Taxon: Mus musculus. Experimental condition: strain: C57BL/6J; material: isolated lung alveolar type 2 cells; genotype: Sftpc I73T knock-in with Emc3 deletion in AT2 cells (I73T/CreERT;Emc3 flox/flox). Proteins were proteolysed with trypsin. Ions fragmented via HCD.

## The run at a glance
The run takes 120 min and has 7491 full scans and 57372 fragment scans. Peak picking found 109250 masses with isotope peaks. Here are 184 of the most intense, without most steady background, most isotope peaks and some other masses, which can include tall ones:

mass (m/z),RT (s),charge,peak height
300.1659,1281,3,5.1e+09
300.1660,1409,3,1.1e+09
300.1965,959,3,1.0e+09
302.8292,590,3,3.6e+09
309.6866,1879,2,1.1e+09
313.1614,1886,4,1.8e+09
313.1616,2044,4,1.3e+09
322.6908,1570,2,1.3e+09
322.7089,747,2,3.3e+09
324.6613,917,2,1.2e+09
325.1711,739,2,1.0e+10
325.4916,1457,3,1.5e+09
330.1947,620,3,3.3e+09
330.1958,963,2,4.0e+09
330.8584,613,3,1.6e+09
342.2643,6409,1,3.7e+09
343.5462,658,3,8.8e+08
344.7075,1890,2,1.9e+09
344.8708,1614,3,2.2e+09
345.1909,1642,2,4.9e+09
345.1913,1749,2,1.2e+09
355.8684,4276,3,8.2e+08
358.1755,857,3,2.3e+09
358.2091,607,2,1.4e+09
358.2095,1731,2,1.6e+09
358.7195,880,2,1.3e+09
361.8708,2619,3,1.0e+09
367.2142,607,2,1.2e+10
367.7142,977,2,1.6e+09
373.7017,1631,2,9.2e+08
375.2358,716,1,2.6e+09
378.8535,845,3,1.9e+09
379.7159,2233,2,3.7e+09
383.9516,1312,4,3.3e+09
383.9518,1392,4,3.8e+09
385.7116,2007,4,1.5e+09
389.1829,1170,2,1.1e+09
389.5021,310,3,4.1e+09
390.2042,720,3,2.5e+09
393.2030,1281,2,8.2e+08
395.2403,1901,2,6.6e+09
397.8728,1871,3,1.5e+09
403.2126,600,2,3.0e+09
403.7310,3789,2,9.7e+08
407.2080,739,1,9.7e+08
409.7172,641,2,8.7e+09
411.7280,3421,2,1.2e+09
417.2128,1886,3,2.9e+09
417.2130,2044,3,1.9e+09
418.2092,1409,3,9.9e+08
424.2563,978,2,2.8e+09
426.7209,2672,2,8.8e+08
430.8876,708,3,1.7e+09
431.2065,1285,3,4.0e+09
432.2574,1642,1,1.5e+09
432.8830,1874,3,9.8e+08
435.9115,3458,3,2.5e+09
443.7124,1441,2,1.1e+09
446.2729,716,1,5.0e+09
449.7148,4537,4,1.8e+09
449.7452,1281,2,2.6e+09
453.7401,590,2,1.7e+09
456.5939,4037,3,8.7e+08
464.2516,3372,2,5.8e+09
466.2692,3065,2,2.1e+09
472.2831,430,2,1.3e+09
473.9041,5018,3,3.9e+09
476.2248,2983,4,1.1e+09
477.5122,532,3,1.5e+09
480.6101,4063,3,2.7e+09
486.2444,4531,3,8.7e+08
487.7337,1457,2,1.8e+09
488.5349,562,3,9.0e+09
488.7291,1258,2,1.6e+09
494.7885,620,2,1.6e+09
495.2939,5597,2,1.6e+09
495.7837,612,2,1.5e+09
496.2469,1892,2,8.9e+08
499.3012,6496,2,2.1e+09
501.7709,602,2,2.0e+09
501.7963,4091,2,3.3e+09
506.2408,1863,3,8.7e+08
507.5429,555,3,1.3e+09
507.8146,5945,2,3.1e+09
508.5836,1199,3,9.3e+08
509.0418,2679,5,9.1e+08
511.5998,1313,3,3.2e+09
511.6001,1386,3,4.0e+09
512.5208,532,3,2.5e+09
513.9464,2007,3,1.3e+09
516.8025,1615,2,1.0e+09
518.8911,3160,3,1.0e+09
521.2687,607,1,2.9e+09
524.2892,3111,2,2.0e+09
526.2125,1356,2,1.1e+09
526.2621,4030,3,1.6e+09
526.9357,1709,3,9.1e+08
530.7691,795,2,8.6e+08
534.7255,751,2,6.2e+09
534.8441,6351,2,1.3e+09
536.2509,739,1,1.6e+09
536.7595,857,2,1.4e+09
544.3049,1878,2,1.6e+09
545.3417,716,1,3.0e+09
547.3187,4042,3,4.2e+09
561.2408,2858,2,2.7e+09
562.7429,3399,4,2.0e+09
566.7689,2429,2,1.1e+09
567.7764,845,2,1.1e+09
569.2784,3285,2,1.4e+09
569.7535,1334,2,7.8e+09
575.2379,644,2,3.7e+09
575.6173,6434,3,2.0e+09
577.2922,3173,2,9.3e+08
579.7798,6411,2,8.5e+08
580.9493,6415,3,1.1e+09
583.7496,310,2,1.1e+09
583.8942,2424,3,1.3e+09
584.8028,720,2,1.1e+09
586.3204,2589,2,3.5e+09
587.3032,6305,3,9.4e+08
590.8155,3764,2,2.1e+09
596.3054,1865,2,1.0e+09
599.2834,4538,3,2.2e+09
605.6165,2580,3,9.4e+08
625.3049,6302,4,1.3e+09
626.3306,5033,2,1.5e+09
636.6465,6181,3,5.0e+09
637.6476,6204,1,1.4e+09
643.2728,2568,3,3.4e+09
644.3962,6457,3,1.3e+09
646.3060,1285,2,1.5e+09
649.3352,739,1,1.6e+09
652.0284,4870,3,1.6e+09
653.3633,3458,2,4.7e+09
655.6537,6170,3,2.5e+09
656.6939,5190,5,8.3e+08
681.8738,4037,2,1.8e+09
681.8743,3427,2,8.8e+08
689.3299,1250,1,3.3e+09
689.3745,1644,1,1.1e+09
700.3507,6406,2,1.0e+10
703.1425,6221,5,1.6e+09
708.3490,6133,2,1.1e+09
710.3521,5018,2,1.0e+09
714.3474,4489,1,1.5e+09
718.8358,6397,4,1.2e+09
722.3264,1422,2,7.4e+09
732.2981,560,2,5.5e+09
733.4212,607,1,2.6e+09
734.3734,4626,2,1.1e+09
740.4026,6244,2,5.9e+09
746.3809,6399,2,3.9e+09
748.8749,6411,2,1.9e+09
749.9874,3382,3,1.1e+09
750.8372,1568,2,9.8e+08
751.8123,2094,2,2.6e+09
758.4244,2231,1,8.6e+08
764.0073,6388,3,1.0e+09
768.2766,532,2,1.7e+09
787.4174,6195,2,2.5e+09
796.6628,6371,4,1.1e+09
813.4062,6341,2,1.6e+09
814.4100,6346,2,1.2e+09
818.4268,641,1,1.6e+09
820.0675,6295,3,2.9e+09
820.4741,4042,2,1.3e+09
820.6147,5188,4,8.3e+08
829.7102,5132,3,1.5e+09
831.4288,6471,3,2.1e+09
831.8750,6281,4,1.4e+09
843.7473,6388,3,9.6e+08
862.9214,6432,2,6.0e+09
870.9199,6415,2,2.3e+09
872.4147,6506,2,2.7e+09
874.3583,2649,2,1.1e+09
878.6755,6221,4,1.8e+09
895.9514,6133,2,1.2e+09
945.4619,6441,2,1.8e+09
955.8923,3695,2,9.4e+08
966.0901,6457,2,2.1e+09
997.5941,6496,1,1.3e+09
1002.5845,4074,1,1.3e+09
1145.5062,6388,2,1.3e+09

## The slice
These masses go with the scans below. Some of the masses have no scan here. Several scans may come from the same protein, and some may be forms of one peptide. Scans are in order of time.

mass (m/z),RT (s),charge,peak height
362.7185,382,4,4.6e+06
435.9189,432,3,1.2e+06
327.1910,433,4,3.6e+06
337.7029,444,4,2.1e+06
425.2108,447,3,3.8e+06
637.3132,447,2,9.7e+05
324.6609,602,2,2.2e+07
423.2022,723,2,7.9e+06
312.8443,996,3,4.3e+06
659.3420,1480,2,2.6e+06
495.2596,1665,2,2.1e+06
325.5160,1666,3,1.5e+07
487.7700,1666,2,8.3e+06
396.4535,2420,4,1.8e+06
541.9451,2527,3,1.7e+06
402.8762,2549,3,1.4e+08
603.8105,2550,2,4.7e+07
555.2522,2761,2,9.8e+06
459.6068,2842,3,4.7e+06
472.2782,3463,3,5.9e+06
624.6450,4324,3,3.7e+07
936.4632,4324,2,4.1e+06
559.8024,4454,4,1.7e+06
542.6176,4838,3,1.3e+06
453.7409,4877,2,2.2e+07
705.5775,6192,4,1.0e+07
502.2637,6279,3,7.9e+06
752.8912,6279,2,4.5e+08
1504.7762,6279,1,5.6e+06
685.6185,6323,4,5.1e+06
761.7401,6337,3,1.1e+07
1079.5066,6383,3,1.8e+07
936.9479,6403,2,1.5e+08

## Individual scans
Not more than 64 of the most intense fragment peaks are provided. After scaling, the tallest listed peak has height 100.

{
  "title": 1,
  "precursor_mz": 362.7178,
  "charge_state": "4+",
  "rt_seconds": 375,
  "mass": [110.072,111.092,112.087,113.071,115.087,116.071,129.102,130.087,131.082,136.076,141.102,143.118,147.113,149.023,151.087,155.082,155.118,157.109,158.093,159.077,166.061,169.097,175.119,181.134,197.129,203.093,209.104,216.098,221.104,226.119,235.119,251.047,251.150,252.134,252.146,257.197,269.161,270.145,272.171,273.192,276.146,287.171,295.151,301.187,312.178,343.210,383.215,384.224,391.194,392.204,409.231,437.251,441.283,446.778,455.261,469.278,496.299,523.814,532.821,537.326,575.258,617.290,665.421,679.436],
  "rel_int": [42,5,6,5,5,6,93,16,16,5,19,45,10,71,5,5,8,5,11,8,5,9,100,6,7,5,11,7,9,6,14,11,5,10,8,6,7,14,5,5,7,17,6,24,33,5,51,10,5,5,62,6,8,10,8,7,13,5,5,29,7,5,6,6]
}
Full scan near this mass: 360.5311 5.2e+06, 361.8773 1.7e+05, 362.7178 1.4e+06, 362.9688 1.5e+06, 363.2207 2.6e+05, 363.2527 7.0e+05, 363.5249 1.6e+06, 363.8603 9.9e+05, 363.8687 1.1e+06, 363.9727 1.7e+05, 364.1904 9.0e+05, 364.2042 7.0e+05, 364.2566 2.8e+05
Match: KSAPATGGVK[+14.0157]KPHR
Posterior probability: 80%
Runners-up: KSAPATGGVKK[+14.0157]PHR, probability 5%; something unlisted, probability 15%
From: Histone H3.1 (H3c1, P68433) (or a close relative)
Labelled peaks for the first candidate: 110.072 is imm(H), 112.087 is imm(R-NH3), 157.109 is y1-H2O, 158.093 is y1-NH3, 175.119 is y1, 216.098 is internal-TGG, 269.161 is b3-H2O, 270.145 is b3-NH3, 287.171 is b3, 295.151 is y2-NH3, 312.178 is y2, 384.224 is b4, 392.204 is y3-NH3, 409.231 is y3, 437.251 is b5-H2O, 446.778 is y8^2, 455.261 is b5, 523.814 is y10-H2O^2, 532.821 is y10^2, 537.326 is y4, 679.436 is y5

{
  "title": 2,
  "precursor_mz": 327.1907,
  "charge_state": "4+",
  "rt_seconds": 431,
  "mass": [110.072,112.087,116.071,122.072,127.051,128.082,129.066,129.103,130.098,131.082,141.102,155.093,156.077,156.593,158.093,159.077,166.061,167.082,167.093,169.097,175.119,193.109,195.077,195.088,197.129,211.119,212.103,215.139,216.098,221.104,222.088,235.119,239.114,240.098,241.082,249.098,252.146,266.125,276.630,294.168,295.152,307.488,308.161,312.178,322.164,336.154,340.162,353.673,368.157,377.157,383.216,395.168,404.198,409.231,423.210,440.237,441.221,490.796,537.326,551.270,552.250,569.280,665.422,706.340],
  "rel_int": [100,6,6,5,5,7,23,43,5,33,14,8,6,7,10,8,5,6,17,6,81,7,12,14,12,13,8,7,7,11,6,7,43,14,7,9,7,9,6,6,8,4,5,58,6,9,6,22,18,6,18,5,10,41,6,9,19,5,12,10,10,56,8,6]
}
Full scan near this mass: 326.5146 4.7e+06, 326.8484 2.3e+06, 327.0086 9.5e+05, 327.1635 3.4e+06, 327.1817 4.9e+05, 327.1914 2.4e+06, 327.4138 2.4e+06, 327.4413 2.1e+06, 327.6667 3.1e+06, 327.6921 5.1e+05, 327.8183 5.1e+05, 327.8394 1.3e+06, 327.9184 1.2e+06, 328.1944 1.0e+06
Match: SAPATGGVKKPHR
Posterior probability: 99%
From: Histone H3.1 (H3c1, P68433) (or a close relative)
Labelled peaks: 110.072 is imm(H), 112.087 is imm(R-NH3), 131.082 is a2, 156.593 is y2^2, 158.093 is y1-NH3, 159.077 is b2, 175.119 is y1, 216.098 is internal-TGG, 294.168 is y2-H2O, 295.152 is y2-NH3, 312.178 is y2, 409.231 is y3, 537.326 is y4, 665.422 is y5

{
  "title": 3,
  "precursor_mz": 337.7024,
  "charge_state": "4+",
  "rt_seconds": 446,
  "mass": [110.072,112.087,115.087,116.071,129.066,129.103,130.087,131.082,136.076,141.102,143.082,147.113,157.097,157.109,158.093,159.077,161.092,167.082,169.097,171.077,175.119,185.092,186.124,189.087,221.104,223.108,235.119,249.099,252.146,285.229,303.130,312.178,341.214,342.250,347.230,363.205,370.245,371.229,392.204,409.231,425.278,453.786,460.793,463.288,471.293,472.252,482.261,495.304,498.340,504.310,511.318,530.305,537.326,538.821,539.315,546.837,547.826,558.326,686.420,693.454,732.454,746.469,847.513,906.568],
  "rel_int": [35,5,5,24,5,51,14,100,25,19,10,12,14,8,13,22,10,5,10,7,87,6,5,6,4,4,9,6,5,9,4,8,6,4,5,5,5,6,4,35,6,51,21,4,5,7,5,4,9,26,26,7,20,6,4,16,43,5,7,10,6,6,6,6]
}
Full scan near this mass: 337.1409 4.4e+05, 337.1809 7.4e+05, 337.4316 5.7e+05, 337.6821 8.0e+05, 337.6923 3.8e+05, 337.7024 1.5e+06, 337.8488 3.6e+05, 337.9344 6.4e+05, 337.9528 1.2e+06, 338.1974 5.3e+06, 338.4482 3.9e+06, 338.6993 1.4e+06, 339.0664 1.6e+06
Relative to scan 2, the neutral mass is about 42.05 Da heavier. Recurring here: scan 2's b2, y1, y2, y3 and y4.
Match: SAPATGGVK[+42.0470]KPHR
Posterior probability: 80%
Runners-up: something unlisted, probability 20%
From: Histone H3.1 (H3c1, P68433) (or a close relative), if the peptide is right
Labelled peaks: 110.072 is imm(H), 112.087 is imm(R-NH3), 129.103 is internal-GV-CO, 131.082 is a2, 141.102 is internal-AP-CO, 157.097 is internal-GV, 157.109 is y1-H2O, 158.093 is y1-NH3, 159.077 is b2, 169.097 is internal-AP, 175.119 is y1, 235.119 is internal-PH, 312.178 is y2, 341.214 is y9^3, 392.204 is y3-NH3, 409.231 is y3, 460.793 is y8^2, 511.318 is y9^2, 537.326 is y4, 546.837 is y10^2

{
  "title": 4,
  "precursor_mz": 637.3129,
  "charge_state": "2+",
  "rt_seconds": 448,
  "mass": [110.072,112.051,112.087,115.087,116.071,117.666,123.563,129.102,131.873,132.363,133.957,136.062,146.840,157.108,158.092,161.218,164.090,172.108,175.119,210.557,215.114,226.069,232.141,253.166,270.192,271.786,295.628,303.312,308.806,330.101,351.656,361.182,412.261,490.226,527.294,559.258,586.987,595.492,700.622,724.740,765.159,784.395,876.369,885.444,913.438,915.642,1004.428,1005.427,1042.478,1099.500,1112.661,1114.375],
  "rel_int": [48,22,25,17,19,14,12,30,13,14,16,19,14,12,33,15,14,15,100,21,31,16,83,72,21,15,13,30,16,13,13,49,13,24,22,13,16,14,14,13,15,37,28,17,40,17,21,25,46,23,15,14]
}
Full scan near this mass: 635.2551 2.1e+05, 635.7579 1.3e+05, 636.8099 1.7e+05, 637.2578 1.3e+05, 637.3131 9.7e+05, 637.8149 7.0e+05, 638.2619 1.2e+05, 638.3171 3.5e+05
Match: LRQEQEEEGR
Posterior probability: 99%
From: Cytosolic acyl coenzyme A thioester hydrolase (Acot7, Q91V12)
Labelled peaks: 112.087 is imm(R-NH3), 157.108 is y1-H2O, 158.092 is y1-NH3, 175.119 is y1, 215.114 is y2-NH3, 232.141 is y2, 253.166 is b2-NH3, 270.192 is b2, 361.182 is y3, 490.226 is y4, 527.294 is b4, 784.395 is b6, 876.369 is y7, 885.444 is a7, 913.438 is b7, 1004.428 is y8, 1005.427 is y8+i, 1042.478 is b8, 1099.500 is b9

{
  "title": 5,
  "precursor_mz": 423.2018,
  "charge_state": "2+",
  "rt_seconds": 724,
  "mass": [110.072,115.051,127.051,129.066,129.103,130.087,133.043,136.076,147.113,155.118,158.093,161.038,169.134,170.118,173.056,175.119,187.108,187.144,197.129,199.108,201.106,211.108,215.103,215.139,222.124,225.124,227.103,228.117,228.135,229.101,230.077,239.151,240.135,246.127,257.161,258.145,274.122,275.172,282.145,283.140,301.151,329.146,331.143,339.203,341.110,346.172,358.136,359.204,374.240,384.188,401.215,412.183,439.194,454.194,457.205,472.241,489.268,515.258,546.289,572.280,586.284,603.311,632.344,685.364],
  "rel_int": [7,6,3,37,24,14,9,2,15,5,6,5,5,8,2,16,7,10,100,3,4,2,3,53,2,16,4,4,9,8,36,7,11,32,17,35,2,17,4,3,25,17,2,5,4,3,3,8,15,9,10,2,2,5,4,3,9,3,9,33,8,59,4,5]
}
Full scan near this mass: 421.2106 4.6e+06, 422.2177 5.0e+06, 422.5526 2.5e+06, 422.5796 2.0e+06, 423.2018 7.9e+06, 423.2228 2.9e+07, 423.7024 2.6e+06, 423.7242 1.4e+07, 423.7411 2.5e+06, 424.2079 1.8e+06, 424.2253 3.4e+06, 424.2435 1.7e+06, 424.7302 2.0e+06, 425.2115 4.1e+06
Match: C[+57.0215]LGNPER
Posterior probability: 99%
From: V-type proton ATPase catalytic subunit A (Atp6v1a, P50516)
Labelled peaks: 133.043 is a1, 158.093 is y1-NH3, 175.119 is y1, 246.127 is a2, 274.122 is b2, 331.143 is b3, 384.188 is y3-NH3, 401.215 is y3, 515.258 is y4, 572.280 is y5, 685.364 is y6

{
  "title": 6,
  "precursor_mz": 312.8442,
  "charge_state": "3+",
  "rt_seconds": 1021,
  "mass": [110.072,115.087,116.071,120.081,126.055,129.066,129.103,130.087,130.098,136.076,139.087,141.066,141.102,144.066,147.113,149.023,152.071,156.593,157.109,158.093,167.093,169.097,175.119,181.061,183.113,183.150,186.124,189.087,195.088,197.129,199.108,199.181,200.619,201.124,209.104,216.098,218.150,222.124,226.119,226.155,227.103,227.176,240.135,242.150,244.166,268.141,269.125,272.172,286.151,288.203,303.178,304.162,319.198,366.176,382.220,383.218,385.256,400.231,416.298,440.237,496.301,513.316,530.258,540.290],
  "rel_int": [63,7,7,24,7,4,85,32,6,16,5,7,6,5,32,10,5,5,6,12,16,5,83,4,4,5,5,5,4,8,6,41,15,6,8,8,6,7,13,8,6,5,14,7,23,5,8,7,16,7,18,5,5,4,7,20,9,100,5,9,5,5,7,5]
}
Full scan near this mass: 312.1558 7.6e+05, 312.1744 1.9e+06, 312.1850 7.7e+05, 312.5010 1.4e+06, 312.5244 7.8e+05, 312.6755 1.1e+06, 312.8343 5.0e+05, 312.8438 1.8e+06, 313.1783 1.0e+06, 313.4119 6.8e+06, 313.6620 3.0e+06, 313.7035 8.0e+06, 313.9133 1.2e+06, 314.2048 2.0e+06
Match: RKDHQPR
Posterior probability: 55%
Runners-up: something unlisted, probability 45%
From: PH-interacting protein (Phip, Q8VDD9), if the peptide is right
Labelled peaks: 110.072 is imm(H), 157.109 is y1-H2O, 158.093 is y1-NH3, 175.119 is y1, 200.619 is b3^2, 272.172 is y2, 382.220 is b3-H2O, 400.231 is b3

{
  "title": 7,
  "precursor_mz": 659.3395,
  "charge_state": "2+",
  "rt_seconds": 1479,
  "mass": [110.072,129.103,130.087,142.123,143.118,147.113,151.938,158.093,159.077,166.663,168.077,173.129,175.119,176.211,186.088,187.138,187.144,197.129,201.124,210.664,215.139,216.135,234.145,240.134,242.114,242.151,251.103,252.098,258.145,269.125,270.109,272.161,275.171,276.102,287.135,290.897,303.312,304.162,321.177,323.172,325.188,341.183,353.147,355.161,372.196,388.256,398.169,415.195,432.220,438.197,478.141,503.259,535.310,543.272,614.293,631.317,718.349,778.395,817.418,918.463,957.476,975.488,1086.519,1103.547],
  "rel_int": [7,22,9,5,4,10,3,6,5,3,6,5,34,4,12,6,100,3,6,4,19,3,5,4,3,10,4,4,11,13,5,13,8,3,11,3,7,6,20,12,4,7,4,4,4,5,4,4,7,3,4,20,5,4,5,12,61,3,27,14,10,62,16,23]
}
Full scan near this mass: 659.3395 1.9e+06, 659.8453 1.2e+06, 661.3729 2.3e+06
Match: TLQGTVSQAQER
Posterior probability: 90%
From: Rab GTPase-binding effector protein 2 (Rabep2, Q91WG2)
Labelled peaks: 158.093 is y1-NH3, 159.077 is internal-GT, 173.129 is internal-TV-CO, 175.119 is y1, 186.088 is internal-QG, 187.144 is a2, 197.129 is b2-H2O, 201.124 is internal-TV, 215.139 is b2, 240.134 is internal-GTV-H2O, 242.151 is internal-LQ, 258.145 is internal-GTV, 287.135 is y2-NH3, 304.162 is y2, 325.188 is b3-H2O, 415.195 is y3-NH3, 432.220 is y3, 503.259 is y4, 543.272 is y10-H2O^2, 614.293 is y5-NH3, 631.317 is y5, 718.349 is y6, 817.418 is y7, 918.463 is y8, 957.476 is y9-H2O, 975.488 is y9, 1086.519 is y10-NH3, 1103.547 is y10

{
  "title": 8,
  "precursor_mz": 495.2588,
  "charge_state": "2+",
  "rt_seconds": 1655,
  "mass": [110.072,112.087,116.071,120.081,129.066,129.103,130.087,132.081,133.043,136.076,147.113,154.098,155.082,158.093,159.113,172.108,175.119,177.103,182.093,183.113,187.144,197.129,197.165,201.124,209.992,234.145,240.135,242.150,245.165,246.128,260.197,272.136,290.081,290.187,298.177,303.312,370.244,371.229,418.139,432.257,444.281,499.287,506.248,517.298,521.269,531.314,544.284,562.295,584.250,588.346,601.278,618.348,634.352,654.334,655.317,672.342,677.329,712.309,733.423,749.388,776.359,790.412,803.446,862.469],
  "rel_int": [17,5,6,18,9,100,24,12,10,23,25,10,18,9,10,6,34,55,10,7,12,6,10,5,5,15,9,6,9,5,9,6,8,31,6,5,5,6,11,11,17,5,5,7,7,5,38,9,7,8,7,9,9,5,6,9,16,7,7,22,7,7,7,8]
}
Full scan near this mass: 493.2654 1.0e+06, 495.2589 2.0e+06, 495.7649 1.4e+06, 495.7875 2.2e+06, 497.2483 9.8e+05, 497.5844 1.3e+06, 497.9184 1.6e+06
Match: QALC[+57.0215]EQLK
Posterior probability: 99%
From: E3 UFM1-protein ligase 1 (Ufl1, Q8CCJ3)
Labelled peaks: 129.103 is y1-H2O, 130.087 is y1-NH3, 133.043 is imm(C(cam)), 147.113 is y1, 172.108 is a2, 182.093 is b2-H2O, 260.197 is y2, 370.244 is y3-H2O, 371.229 is y3-NH3, 499.287 is y4-H2O, 517.298 is y4, 584.250 is b5-H2O, 677.329 is y5, 712.309 is b6-H2O, 790.412 is y6

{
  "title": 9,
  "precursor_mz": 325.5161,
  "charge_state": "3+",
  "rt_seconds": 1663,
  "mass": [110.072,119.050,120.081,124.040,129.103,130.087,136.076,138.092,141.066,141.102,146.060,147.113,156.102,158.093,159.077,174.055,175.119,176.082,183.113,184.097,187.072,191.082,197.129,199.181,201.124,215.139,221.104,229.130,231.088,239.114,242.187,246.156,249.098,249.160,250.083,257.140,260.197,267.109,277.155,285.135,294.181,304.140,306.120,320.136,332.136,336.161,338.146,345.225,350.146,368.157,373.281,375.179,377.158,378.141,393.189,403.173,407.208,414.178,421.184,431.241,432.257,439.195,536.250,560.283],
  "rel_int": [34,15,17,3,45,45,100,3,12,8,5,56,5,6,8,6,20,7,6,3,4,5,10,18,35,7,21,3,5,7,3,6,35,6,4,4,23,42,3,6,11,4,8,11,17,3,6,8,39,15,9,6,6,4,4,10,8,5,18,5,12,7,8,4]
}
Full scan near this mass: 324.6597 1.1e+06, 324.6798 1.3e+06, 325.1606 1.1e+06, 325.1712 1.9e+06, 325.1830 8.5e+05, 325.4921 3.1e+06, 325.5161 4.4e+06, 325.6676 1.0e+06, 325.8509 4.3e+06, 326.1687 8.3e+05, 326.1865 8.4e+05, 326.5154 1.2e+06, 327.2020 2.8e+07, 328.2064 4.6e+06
Match: EHTAYLIK
Posterior probability: 99%
From: Cytochrome b-c1 complex subunit 1, mitochondrial (Uqcrc1, Q9CZ13)
Labelled peaks: 110.072 is imm(H), 129.103 is y1-H2O, 130.087 is y1-NH3, 136.076 is imm(Y), 147.113 is y1, 239.114 is a2, 242.187 is y2-H2O, 249.098 is b2-H2O, 249.160 is internal-YL-CO, 260.197 is y2, 267.109 is b2, 277.155 is internal-YL, 350.146 is b3-H2O, 368.157 is b3, 373.281 is y3, 421.184 is b4-H2O, 439.195 is b4

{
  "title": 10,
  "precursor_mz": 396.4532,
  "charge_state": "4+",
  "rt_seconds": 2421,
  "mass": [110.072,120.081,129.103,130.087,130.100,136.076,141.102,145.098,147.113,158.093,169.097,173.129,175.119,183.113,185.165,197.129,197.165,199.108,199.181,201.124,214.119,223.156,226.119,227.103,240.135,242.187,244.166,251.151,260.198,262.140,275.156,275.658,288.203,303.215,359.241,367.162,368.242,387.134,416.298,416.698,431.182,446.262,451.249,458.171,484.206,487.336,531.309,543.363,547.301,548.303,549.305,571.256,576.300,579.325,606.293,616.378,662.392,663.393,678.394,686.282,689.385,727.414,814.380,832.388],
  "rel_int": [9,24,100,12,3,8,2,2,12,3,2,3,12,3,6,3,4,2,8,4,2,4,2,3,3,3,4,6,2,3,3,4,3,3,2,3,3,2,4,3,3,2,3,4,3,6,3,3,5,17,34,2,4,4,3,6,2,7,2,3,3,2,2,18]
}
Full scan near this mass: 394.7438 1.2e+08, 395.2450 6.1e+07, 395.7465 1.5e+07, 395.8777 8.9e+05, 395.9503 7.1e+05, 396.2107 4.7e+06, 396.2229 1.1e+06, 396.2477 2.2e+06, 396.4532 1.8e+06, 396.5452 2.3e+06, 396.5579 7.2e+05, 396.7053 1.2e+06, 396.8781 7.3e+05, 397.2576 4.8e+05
Match: M[+15.9949]TKEDAFQEAIRK
Posterior probability: 99%
From: Pulmonary surfactant-associated protein B (Sftpb, P50405)
Labelled peaks: 120.081 is imm(F), 129.103 is y1-H2O, 130.087 is y1-NH3, 147.113 is y1, 303.215 is y2, 416.298 is y3, 487.336 is y4, 616.378 is y5, 727.414 is y6-NH3

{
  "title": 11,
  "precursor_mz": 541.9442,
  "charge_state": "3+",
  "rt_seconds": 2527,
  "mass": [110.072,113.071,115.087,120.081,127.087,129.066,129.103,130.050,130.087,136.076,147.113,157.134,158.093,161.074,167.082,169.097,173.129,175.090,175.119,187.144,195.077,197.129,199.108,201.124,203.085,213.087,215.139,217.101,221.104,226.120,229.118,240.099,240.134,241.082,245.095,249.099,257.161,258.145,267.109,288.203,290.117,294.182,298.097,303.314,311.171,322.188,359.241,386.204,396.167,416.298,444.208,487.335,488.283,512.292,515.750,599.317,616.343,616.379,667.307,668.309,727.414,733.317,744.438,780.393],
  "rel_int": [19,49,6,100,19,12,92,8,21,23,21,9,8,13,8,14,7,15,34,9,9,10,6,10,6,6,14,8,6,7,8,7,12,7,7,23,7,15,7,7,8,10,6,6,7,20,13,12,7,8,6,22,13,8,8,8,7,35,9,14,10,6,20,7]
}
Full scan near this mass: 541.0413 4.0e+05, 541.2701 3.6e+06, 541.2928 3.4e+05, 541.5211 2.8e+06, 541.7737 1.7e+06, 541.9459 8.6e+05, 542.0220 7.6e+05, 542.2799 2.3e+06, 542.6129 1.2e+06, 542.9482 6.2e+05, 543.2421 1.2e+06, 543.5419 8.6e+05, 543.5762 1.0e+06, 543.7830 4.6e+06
Relative to scan 10, the neutral mass is about 41.03 Da heavier. Shared peaks include scan 10's y1, y3, y4 and y5.
Match: [+57.0215]-MTKEDAFQEAIRK
Posterior probability: 50%
Runners-up: MTK[+57.0215]EDAFQEAIRK, probability 10%; M[+57.0215]TKEDAFQEAIRK, probability 5%; something unlisted, probability 35%
From: Pulmonary surfactant-associated protein B (Sftpb, P50405), if the peptide is right
Labelled peaks for the first candidate: 120.081 is imm(F), 129.103 is y1-H2O, 130.087 is y1-NH3, 147.113 is y1, 161.074 is a1, 290.117 is b2, 416.298 is y3, 444.208 is internal-KEDA, 487.335 is y4, 616.379 is y5, 727.414 is y6-NH3, 733.317 is b6, 744.438 is y6

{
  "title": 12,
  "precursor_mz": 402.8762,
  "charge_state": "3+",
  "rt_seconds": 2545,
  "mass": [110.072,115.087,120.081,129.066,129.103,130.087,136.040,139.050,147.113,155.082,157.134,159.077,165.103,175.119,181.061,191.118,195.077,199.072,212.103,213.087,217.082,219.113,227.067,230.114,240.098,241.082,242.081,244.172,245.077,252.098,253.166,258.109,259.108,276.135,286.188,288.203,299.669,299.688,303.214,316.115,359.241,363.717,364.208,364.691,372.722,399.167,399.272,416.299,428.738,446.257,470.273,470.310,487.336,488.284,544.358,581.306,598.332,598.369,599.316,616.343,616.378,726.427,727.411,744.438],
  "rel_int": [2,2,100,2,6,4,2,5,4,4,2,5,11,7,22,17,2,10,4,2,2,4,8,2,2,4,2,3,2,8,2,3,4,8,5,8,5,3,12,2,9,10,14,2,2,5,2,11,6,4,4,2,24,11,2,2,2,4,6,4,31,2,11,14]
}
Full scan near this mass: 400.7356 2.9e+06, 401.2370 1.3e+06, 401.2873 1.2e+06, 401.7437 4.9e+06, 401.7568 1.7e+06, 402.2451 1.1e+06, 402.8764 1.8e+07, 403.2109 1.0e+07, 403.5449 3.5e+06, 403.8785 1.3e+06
Relative to scan 10, this peptide measures about 376.18 Da lighter. The peaks in common include that scan's y1, y2, y3, y4 and y5.
Match: EDAFQEAIRK
Posterior probability: 99%
From: Pulmonary surfactant-associated protein B (Sftpb, P50405)
Labelled peaks: 120.081 is imm(F), 129.103 is y1-H2O, 130.087 is y1-NH3, 147.113 is y1, 191.118 is internal-AF-CO, 217.082 is a2, 219.113 is internal-AF, 227.067 is b2-H2O, 230.114 is internal-QE-CO, 240.098 is internal-QE-H2O, 244.172 is y4^2, 245.077 is b2, 258.109 is internal-QE, 276.135 is internal-FQ, 286.188 is y2-NH3, 299.688 is y5-H2O^2, 303.214 is y2, 316.115 is b3, 363.717 is y6-H2O^2, 364.208 is y6-NH3^2, 372.722 is y6^2, 399.272 is y3-NH3, 416.299 is y3, 446.257 is y7^2, 470.273 is internal-EAIR, 470.310 is y4-NH3, 487.336 is y4, 598.369 is y5-H2O, 616.378 is y5, 726.427 is y6-H2O, 727.411 is y6-NH3, 744.438 is y6

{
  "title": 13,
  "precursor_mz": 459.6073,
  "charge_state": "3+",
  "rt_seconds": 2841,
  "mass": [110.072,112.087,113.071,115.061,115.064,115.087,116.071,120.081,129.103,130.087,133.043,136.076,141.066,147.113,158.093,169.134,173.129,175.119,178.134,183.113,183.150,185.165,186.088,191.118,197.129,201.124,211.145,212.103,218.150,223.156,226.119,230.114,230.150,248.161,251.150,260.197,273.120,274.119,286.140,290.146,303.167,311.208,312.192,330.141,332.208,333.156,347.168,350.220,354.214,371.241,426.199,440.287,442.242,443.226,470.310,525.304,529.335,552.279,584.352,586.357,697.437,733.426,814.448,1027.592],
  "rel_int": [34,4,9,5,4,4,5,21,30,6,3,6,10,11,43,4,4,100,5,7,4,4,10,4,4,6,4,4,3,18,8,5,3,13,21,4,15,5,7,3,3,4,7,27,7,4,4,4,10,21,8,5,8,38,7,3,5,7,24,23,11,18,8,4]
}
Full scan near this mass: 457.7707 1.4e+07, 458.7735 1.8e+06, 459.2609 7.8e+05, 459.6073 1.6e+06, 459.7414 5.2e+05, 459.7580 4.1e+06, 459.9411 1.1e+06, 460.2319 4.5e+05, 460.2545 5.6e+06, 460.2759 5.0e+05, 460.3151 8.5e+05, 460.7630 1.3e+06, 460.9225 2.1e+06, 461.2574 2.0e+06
Match: HLVSDKLNVPVR
Posterior probability: 99%
From: Ubiquitin-like protein 4A (Ubl4a, P21126)
Labelled peaks: 110.072 is imm(H), 112.087 is imm(R-NH3), 158.093 is y1-NH3, 169.134 is internal-VP-CO, 175.119 is y1, 197.129 is internal-VP, 223.156 is a2, 251.150 is b2, 332.208 is b3-H2O, 350.220 is b3, 354.214 is y3-NH3, 371.241 is y3, 470.310 is y4, 552.279 is b5, 584.352 is y5, 697.437 is y6, 1027.592 is y9

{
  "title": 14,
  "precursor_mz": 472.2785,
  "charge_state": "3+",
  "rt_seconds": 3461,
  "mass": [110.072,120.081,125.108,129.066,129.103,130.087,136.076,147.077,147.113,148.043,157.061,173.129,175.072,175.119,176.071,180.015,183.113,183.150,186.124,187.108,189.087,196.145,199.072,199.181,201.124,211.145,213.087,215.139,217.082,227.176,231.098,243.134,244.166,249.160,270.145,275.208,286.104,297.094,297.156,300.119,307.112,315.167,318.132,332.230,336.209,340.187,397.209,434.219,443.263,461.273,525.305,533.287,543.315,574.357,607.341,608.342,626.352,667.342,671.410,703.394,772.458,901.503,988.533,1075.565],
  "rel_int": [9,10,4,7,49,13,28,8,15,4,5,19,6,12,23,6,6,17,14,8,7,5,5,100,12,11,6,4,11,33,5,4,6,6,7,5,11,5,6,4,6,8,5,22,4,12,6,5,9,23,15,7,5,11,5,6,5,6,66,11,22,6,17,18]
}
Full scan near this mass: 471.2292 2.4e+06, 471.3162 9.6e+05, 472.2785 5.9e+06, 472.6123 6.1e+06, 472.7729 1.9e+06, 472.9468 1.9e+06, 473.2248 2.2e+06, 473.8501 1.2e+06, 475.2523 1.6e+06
Match: LLLSSETPIEGKK
Posterior probability: 99%
From: Adipocyte plasma membrane-associated protein (Apmap, Q9D7N9)
Labelled peaks: 129.103 is y1-H2O, 130.087 is y1-NH3, 147.077 is internal-SS-CO, 147.113 is y1, 157.061 is internal-SS-H2O, 173.129 is internal-LS-CO, 175.072 is internal-SS, 183.113 is internal-LS-H2O, 183.150 is internal-PI-CO, 186.124 is internal-GK, 189.087 is internal-SE-CO, 199.072 is internal-SE-H2O, 199.181 is a2, 201.124 is internal-LS, 211.145 is internal-PI, 213.087 is internal-ET-H2O, 215.139 is internal-IE-CO, 217.082 is internal-SE, 227.176 is b2, 231.098 is internal-ET, 243.134 is internal-IE, 275.208 is y2, 297.156 is internal-EGK-H2O, 300.119 is internal-SET-H2O, 315.167 is internal-EGK, 318.132 is internal-SET, 332.230 is y3, 336.209 is y6^2, 340.187 is internal-PIE, 397.209 is internal-PIEG, 443.263 is y4-H2O, 461.273 is y4, 525.305 is internal-PIEGK, 574.357 is y5, 626.352 is b12-NH3^2, 671.410 is y6, 772.458 is y7, 901.503 is y8, 988.533 is y9, 1075.565 is y10

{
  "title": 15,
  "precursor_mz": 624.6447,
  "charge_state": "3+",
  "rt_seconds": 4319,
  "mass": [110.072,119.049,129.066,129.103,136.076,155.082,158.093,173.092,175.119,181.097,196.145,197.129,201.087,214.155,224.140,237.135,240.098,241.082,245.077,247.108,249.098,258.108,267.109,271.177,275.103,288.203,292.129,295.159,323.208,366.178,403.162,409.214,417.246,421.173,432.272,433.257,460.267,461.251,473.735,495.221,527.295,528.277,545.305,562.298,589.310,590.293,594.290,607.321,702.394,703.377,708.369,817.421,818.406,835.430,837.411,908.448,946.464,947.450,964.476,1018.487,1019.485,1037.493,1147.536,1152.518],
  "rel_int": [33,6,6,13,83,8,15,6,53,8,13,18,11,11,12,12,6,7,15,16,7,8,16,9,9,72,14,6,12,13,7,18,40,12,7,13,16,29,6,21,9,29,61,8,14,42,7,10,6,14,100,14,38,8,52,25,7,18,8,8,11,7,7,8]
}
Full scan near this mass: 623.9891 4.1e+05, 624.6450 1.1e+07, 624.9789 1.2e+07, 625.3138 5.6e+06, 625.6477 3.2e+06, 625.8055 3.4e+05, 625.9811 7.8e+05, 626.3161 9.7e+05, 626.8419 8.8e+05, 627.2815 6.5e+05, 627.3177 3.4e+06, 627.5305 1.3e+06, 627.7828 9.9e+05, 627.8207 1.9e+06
Match: QLVHELDEAEYQEIR
Posterior probability: 99%
From: Proteasome activator complex subunit 1 (Psme1, P97371)
Labelled peaks: 110.072 is imm(H), 136.076 is imm(Y), 158.093 is y1-NH3, 173.092 is internal-EA-CO, 175.119 is y1, 201.087 is internal-EA, 214.155 is a2, 224.140 is b2-H2O, 237.135 is internal-VH, 240.098 is internal-QE-H2O, 245.077 is internal-DE, 249.098 is internal-HE-H2O, 258.108 is internal-QE, 267.109 is internal-HE, 271.177 is y2-NH3, 288.203 is y2, 292.129 is internal-YQ, 295.159 is b5-H2O^2, 323.208 is b3-H2O, 366.178 is internal-VHE, 403.162 is internal-EYQ-H2O, 409.214 is b7-H2O^2, 417.246 is y3, 421.173 is internal-EYQ, 460.267 is b4-H2O, 461.251 is b4-NH3, 473.735 is b8-H2O^2, 495.221 is internal-HELD, 527.295 is y4-H2O, 528.277 is y4-NH3, 545.305 is y4, 589.310 is b5-H2O, 590.293 is b5-NH3, 607.321 is b5, 702.394 is b6-H2O, 703.377 is b6-NH3, 708.369 is y5, 817.421 is b7-H2O, 818.406 is b7-NH3, 835.430 is b7, 837.411 is y6, 908.448 is y7, 946.464 is b8-H2O, 947.450 is b8-NH3, 964.476 is b8, 1018.487 is b9-NH3, 1019.485 is y8-H2O, 1037.493 is y8, 1147.536 is b10-NH3, 1152.518 is y9

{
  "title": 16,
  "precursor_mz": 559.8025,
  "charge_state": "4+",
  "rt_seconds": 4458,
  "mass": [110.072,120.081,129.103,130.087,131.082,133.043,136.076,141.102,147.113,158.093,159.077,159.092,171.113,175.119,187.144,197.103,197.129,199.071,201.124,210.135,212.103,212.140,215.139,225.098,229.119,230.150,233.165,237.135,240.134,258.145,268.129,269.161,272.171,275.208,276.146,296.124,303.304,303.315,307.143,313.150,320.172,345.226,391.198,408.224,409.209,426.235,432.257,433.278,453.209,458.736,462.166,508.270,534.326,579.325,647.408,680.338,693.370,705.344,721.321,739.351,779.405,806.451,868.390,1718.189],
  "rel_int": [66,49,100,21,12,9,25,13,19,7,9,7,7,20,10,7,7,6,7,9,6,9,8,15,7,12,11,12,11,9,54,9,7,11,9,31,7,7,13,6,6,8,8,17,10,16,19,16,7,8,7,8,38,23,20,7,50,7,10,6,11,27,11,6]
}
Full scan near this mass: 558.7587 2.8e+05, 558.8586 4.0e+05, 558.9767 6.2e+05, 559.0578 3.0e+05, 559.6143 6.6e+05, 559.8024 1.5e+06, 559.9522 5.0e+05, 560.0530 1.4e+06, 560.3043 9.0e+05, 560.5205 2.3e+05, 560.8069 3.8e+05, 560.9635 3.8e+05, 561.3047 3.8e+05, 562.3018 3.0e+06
Match: HSVEVQVHVMSENILTGTKK
Posterior probability: 99%
From: Cytosolic acyl coenzyme A thioester hydrolase (Acot7, Q91V12)
Labelled peaks: 110.072 is imm(H), 129.103 is y1-H2O, 130.087 is y1-NH3, 147.113 is y1, 197.103 is a2, 225.098 is b2, 275.208 is y2, 433.278 is y4, 453.209 is b4, 458.736 is b8^2, 462.166 is internal-MSEN, 508.270 is b9^2, 534.326 is y5, 647.408 is y6, 680.338 is b6, 779.405 is b7

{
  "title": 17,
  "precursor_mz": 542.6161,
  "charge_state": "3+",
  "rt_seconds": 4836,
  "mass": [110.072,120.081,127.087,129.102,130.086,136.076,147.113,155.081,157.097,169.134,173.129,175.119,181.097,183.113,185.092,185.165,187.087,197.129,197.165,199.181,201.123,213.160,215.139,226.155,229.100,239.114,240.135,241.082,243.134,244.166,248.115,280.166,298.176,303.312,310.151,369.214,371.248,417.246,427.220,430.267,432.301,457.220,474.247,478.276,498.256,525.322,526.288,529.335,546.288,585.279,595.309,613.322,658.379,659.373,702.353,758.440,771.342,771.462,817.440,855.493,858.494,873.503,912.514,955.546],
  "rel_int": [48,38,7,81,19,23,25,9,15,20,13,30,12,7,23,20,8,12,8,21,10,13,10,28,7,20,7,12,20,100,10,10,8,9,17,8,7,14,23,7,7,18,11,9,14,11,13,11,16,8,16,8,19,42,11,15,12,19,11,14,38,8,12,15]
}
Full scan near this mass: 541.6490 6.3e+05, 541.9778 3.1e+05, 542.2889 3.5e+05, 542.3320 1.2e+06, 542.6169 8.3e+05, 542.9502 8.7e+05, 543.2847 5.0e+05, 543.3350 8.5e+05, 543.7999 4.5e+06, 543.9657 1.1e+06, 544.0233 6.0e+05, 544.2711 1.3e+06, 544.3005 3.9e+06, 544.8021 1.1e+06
Match: HTAFQEGPVLELER
Posterior probability: 99%
From: Corrinoid adenosyltransferase MMAB (Mmab, Q9D273)
Labelled peaks: 110.072 is imm(H), 120.081 is imm(F), 175.119 is y1, 239.114 is b2, 310.151 is b3, 417.246 is y3, 457.220 is b4, 546.288 is y4, 585.279 is b5, 659.373 is y5, 758.440 is y6, 771.342 is b7, 855.493 is y7, 912.514 is y8

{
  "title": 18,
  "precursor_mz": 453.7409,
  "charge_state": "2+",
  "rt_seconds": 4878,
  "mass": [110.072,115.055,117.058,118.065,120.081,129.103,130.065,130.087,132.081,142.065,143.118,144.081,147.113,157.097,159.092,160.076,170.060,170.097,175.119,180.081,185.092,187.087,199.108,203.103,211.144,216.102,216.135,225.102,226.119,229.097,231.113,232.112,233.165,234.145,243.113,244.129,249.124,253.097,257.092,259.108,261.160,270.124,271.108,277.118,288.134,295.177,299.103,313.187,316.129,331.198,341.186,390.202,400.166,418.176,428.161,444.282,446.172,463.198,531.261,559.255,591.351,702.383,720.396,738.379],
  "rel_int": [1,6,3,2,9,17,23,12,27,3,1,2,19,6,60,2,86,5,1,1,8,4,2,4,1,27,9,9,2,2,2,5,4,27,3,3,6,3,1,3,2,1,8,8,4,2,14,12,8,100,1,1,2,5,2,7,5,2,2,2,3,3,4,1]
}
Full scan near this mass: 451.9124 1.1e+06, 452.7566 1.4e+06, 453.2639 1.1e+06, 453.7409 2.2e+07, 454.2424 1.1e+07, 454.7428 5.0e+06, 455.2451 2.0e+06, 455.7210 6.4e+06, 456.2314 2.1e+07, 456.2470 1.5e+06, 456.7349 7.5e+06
Match: WEFIPSK
Posterior probability: 99%
From: V-type proton ATPase catalytic subunit A (Atp6v1a, P50516)
Labelled peaks: 120.081 is imm(F), 129.103 is y1-H2O, 130.087 is y1-NH3, 147.113 is y1, 157.097 is internal-PS-CO, 159.092 is imm(W), 185.092 is internal-PS, 211.144 is internal-IP, 216.135 is y2-H2O, 233.165 is internal-FI-CO, 234.145 is y2, 249.124 is internal-EF-CO, 259.108 is internal-EF-H2O, 261.160 is internal-FI, 277.118 is internal-EF, 288.134 is a2, 313.187 is y3-H2O, 316.129 is b2, 331.198 is y3, 390.202 is internal-EFI, 444.282 is y4, 463.198 is b3, 591.351 is y5, 702.383 is y6-H2O, 720.396 is y6

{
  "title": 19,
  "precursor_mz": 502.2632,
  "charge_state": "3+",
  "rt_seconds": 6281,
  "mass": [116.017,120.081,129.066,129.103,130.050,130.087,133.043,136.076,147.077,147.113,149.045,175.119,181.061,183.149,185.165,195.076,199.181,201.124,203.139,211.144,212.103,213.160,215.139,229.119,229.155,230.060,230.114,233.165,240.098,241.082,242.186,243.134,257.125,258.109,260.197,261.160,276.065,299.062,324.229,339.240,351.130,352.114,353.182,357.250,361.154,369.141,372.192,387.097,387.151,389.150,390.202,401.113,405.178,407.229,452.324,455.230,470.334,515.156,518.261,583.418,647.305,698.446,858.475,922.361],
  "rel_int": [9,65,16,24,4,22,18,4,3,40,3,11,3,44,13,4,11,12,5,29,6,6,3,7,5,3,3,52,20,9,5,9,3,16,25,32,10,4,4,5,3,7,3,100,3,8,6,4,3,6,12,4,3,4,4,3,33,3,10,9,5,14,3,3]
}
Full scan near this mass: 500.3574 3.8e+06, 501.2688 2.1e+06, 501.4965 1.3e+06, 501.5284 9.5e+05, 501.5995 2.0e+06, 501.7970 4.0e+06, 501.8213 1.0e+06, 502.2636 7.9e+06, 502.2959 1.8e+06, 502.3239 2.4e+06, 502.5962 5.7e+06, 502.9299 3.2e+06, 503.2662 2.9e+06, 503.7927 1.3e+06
Match: FLEQEC[+57.0215]DILPLK
Posterior probability: 99%
From: Pulmonary surfactant-associated protein B (Sftpb, P50405)
Labelled peaks: 120.081 is imm(F), 129.103 is y1-H2O, 130.087 is y1-NH3, 133.043 is imm(C(cam)), 147.113 is y1, 183.149 is internal-LP-CO, 201.124 is internal-DI-CO, 211.144 is internal-LP, 215.139 is internal-LE-CO, 229.119 is internal-DI, 230.114 is internal-EQ-CO, 233.165 is a2, 240.098 is internal-EQ-H2O, 242.186 is y2-H2O, 243.134 is internal-LE, 258.109 is internal-EQ, 260.197 is y2, 261.160 is b2, 276.065 is internal-C[+57.0215]D, 324.229 is internal-ILP, 339.240 is y3-H2O, 357.250 is y3, 369.141 is internal-EQE-H2O, 372.192 is b3-H2O, 387.151 is internal-EQE, 389.150 is internal-C[+57.0215]DI, 390.202 is b3, 452.324 is y4-H2O, 470.334 is y4, 518.261 is b4, 583.418 is y5, 647.305 is b5, 698.446 is y6, 858.475 is y7, 922.361 is b7

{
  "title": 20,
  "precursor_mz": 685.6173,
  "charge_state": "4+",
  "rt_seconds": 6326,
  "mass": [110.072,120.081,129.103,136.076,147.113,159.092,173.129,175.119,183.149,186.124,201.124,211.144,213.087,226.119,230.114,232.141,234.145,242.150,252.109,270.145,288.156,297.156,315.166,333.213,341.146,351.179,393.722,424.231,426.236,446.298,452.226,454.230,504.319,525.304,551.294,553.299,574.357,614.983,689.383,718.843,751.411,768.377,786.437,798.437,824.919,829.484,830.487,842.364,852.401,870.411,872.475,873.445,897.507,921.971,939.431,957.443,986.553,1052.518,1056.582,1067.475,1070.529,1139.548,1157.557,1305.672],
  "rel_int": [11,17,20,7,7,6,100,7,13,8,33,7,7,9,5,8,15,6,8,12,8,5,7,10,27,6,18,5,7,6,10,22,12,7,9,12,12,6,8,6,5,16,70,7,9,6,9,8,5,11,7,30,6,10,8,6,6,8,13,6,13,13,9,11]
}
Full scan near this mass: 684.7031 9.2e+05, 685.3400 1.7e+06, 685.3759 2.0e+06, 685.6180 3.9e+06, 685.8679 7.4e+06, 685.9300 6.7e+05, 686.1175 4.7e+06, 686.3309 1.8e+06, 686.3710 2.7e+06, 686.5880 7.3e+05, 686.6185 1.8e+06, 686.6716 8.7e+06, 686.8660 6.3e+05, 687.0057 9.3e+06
Match: NVDKVLEVPPIVYLRQEQEEEGR
Posterior probability: 90%
From: Cytosolic acyl coenzyme A thioester hydrolase (Acot7, Q91V12)
Labelled peaks: 136.076 is imm(Y), 175.119 is y1, 186.124 is a2, 232.141 is y2, 270.145 is b5-NH3^2, 614.983 is y15^3, 718.843 is y11^2, 768.377 is y12^2, 798.437 is b7, 824.919 is y13^2, 873.445 is y14^2, 897.507 is b8, 921.971 is y15^2

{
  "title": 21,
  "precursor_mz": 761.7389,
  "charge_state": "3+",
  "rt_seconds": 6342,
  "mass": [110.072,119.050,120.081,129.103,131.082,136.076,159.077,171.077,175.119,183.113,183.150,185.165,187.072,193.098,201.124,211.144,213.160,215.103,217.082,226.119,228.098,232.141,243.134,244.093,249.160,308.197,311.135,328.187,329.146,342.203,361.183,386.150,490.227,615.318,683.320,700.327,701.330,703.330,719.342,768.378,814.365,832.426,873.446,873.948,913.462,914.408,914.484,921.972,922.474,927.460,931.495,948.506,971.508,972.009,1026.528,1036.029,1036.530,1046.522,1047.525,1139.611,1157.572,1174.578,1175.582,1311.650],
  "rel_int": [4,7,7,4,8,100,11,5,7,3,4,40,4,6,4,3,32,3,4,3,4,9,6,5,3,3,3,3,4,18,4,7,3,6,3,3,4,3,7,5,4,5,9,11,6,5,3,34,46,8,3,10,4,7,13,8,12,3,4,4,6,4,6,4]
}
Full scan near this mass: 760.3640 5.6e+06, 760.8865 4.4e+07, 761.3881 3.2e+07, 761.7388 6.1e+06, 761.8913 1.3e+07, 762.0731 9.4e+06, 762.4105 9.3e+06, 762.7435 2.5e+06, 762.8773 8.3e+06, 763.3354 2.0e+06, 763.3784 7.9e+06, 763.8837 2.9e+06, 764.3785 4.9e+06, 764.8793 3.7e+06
Relative to scan 20, this peptide measures about 456.25 Da lighter. Recurring here: that scan's y1, y2, y12^2, y14^2 and y15^2.
Match: VLEVPPIVYLRQEQEEEGR
Posterior probability: 99%
From: Cytosolic acyl coenzyme A thioester hydrolase (Acot7, Q91V12)
Labelled peaks: 136.076 is imm(Y), 159.077 is internal-EG-CO, 175.119 is y1, 183.150 is internal-PI-CO, 185.165 is a2, 187.072 is internal-EG, 211.144 is internal-PI, 213.160 is b2, 232.141 is y2, 243.134 is internal-LE, 308.197 is internal-PPI, 342.203 is b3, 361.183 is y3, 490.227 is y4, 768.378 is y12^2, 873.446 is y14^2, 873.948 is y14^2+i, 913.462 is y15-NH3^2, 921.972 is y15^2, 922.474 is y15^2+i, 971.508 is y16^2, 972.009 is y16^2+i, 1036.029 is y17^2, 1036.530 is y17^2+i

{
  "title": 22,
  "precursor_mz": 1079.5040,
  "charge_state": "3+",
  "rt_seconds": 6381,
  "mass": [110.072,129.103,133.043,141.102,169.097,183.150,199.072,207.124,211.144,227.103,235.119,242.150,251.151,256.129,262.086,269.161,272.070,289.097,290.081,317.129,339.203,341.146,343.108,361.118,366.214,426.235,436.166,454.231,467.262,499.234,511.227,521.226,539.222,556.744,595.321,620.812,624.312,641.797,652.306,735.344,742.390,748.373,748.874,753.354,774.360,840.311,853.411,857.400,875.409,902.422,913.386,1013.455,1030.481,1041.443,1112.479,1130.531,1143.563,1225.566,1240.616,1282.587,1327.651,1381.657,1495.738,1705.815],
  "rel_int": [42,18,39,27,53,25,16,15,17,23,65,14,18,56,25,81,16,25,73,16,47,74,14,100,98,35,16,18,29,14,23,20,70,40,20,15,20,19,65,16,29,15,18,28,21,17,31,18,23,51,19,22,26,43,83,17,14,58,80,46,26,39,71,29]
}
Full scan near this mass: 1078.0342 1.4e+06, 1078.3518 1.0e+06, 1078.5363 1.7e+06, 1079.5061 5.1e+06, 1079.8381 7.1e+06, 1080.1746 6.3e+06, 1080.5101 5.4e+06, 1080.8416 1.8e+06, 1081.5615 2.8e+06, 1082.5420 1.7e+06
Match: SQDAHITC[+57.0215]QALGVC[+57.0215]EAPASPLQC[+57.0215]FQTPHL
Posterior probability: 99%
From: Pulmonary surfactant-associated protein B (Sftpb, P50405)
Labelled peaks: 110.072 is imm(H), 133.043 is imm(C(cam)), 141.102 is internal-AP-CO, 169.097 is internal-AP, 183.150 is internal-PL-CO, 199.072 is b2-NH3, 207.124 is internal-PH-CO, 211.144 is internal-PL, 235.119 is internal-PH, 242.150 is internal-LQ, 251.151 is y2-H2O, 256.129 is internal-PAS, 262.086 is internal-TC[+57.0215], 269.161 is y2, 272.070 is internal-C[+57.0215]E-H2O, 289.097 is internal-C[+57.0215]Q, 290.081 is internal-C[+57.0215]E, 317.129 is internal-GVC[+57.0215], 339.203 is internal-PLQ, 343.108 is internal-C[+57.0215]EA-H2O, 361.118 is internal-C[+57.0215]EA, 366.214 is y3, 426.235 is internal-SPLQ, 436.166 is internal-QC[+57.0215]F, 467.262 is y4, 499.234 is internal-PLQC[+57.0215], 511.227 is a5, 521.226 is b9^2, 539.222 is b5, 556.744 is b10^2, 595.321 is y5, 620.812 is y10^2, 624.312 is a6, 641.797 is b12^2, 652.306 is b6, 735.344 is b7-H2O, 742.390 is y6, 748.373 is y13^2, 748.874 is y13^2+i, 753.354 is b7, 774.360 is internal-PLQC[+57.0215]FQ, 902.422 is y7, 913.386 is b8, 1013.455 is y8-NH3, 1030.481 is y8, 1041.443 is b9, 1112.479 is b10, 1143.563 is y9, 1225.566 is b11, 1240.616 is y10, 1282.587 is b12, 1327.651 is y11, 1381.657 is b13, 1495.738 is y13

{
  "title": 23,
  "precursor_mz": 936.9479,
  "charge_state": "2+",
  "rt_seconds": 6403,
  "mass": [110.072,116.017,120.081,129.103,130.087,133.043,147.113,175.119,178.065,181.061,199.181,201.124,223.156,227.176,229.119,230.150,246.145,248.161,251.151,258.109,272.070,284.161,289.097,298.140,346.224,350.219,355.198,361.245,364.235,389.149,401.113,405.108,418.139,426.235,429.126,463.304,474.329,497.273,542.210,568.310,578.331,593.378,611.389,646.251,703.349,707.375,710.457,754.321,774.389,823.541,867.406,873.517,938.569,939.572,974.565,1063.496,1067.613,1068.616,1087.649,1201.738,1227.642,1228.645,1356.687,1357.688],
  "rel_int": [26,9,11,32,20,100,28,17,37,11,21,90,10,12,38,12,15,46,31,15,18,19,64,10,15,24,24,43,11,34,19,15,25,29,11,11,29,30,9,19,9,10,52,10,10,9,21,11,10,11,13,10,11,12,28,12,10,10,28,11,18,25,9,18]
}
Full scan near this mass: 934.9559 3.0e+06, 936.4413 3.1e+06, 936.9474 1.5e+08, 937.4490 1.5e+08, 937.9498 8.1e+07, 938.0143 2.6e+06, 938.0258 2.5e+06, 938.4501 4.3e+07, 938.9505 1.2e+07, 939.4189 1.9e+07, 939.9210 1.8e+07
Match: DLC[+57.0215]QEC[+57.0215]EDIVHLLTK
Posterior probability: 99%
From: Pulmonary surfactant-associated protein B (Sftpb, P50405)
Labelled peaks: 110.072 is imm(H), 129.103 is y1-H2O, 130.087 is y1-NH3, 133.043 is imm(C(cam)), 147.113 is y1, 201.124 is a2, 229.119 is b2, 230.150 is y2-H2O, 248.161 is y2, 350.219 is internal-IVH, 361.245 is y3, 364.235 is internal-HLL, 389.149 is b3, 405.108 is internal-C[+57.0215]ED, 418.139 is internal-C[+57.0215]QE, 463.304 is internal-IVHL, 474.329 is y4, 593.378 is y5-H2O, 611.389 is y5, 646.251 is b5, 710.457 is y6, 823.541 is y7, 938.569 is y8, 939.572 is y8+i, 1067.613 is y9, 1068.616 is y9+i, 1227.642 is y10, 1228.645 is y10+i, 1356.687 is y11

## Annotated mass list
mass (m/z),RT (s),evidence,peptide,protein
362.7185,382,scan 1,KSAPATGGVK[+14.0157]KPHR (site uncertain),H3c1 (or a close relative)
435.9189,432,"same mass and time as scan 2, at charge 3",SAPATGGVKKPHR,H3c1 (or a close relative)
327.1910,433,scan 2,SAPATGGVKKPHR,H3c1 (or a close relative)
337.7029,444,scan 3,SAPATGGVK[+42.0470]KPHR (uncertain),"H3c1 (or a close relative), if the peptide is right"
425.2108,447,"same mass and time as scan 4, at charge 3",LRQEQEEEGR,Acot7
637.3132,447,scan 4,LRQEQEEEGR,Acot7
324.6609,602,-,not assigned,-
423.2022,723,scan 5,C[+57.0215]LGNPER,Atp6v1a
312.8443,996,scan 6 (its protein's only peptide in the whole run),RKDHQPR (uncertain),"Phip, if the peptide is right (rests on one peptide)"
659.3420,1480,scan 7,TLQGTVSQAQER,Rabep2
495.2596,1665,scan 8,QALC[+57.0215]EQLK,Ufl1
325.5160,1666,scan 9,EHTAYLIK,Uqcrc1
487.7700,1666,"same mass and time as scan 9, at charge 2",EHTAYLIK,Uqcrc1
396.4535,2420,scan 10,M[+15.9949]TKEDAFQEAIRK,Sftpb
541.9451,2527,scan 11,[+57.0215]-MTKEDAFQEAIRK (uncertain),"Sftpb, if the peptide is right"
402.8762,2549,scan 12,EDAFQEAIRK,Sftpb
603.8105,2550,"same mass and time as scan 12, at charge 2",EDAFQEAIRK,Sftpb
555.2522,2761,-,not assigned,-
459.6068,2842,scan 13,HLVSDKLNVPVR,Ubl4a
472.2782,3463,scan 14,LLLSSETPIEGKK,Apmap
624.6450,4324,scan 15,QLVHELDEAEYQEIR,Psme1
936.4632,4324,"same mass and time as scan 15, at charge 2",QLVHELDEAEYQEIR,Psme1
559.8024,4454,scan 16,HSVEVQVHVMSENILTGTKK,Acot7
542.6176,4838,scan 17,HTAFQEGPVLELER,Mmab
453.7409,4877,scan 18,WEFIPSK,Atp6v1a
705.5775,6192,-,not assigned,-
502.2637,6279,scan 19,FLEQEC[+57.0215]DILPLK,Sftpb
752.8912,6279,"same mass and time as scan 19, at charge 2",FLEQEC[+57.0215]DILPLK,Sftpb
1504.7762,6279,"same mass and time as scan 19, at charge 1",FLEQEC[+57.0215]DILPLK,Sftpb
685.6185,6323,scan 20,NVDKVLEVPPIVYLRQEQEEEGR,Acot7
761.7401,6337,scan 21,VLEVPPIVYLRQEQEEEGR,Acot7
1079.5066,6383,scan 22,SQDAHITC[+57.0215]QALGVC[+57.0215]EAPASPLQC[+57.0215]FQTPHL,Sftpb
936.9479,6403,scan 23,DLC[+57.0215]QEC[+57.0215]EDIVHLLTK,Sftpb

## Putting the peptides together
- Scans 1 and 2: 2 peptides of Histone H3.1 (H3c1, P68433). These scans cover residues 28-41 of its 136 residues. Each could also come from a close relative. Scan 3 may belong here too.
- Scans 4, 16, 20 and 21: 4 peptides of Cytosolic acyl coenzyme A thioester hydrolase (Acot7, Q91V12). These scans cover residues 135-154 and 170-192 of its 381 residues.
- Scans 5 and 18: 2 peptides of V-type proton ATPase catalytic subunit A (Atp6v1a, P50516). These scans cover residues 133-139 and 394-400 of its 617 residues.
- Scans 10, 12, 19, 22 and 23: 5 peptides of Pulmonary surfactant-associated protein B (Sftpb, P50405). These scans cover residues 66-105 and 349-377 of its 377 residues. Scan 11 may belong here too.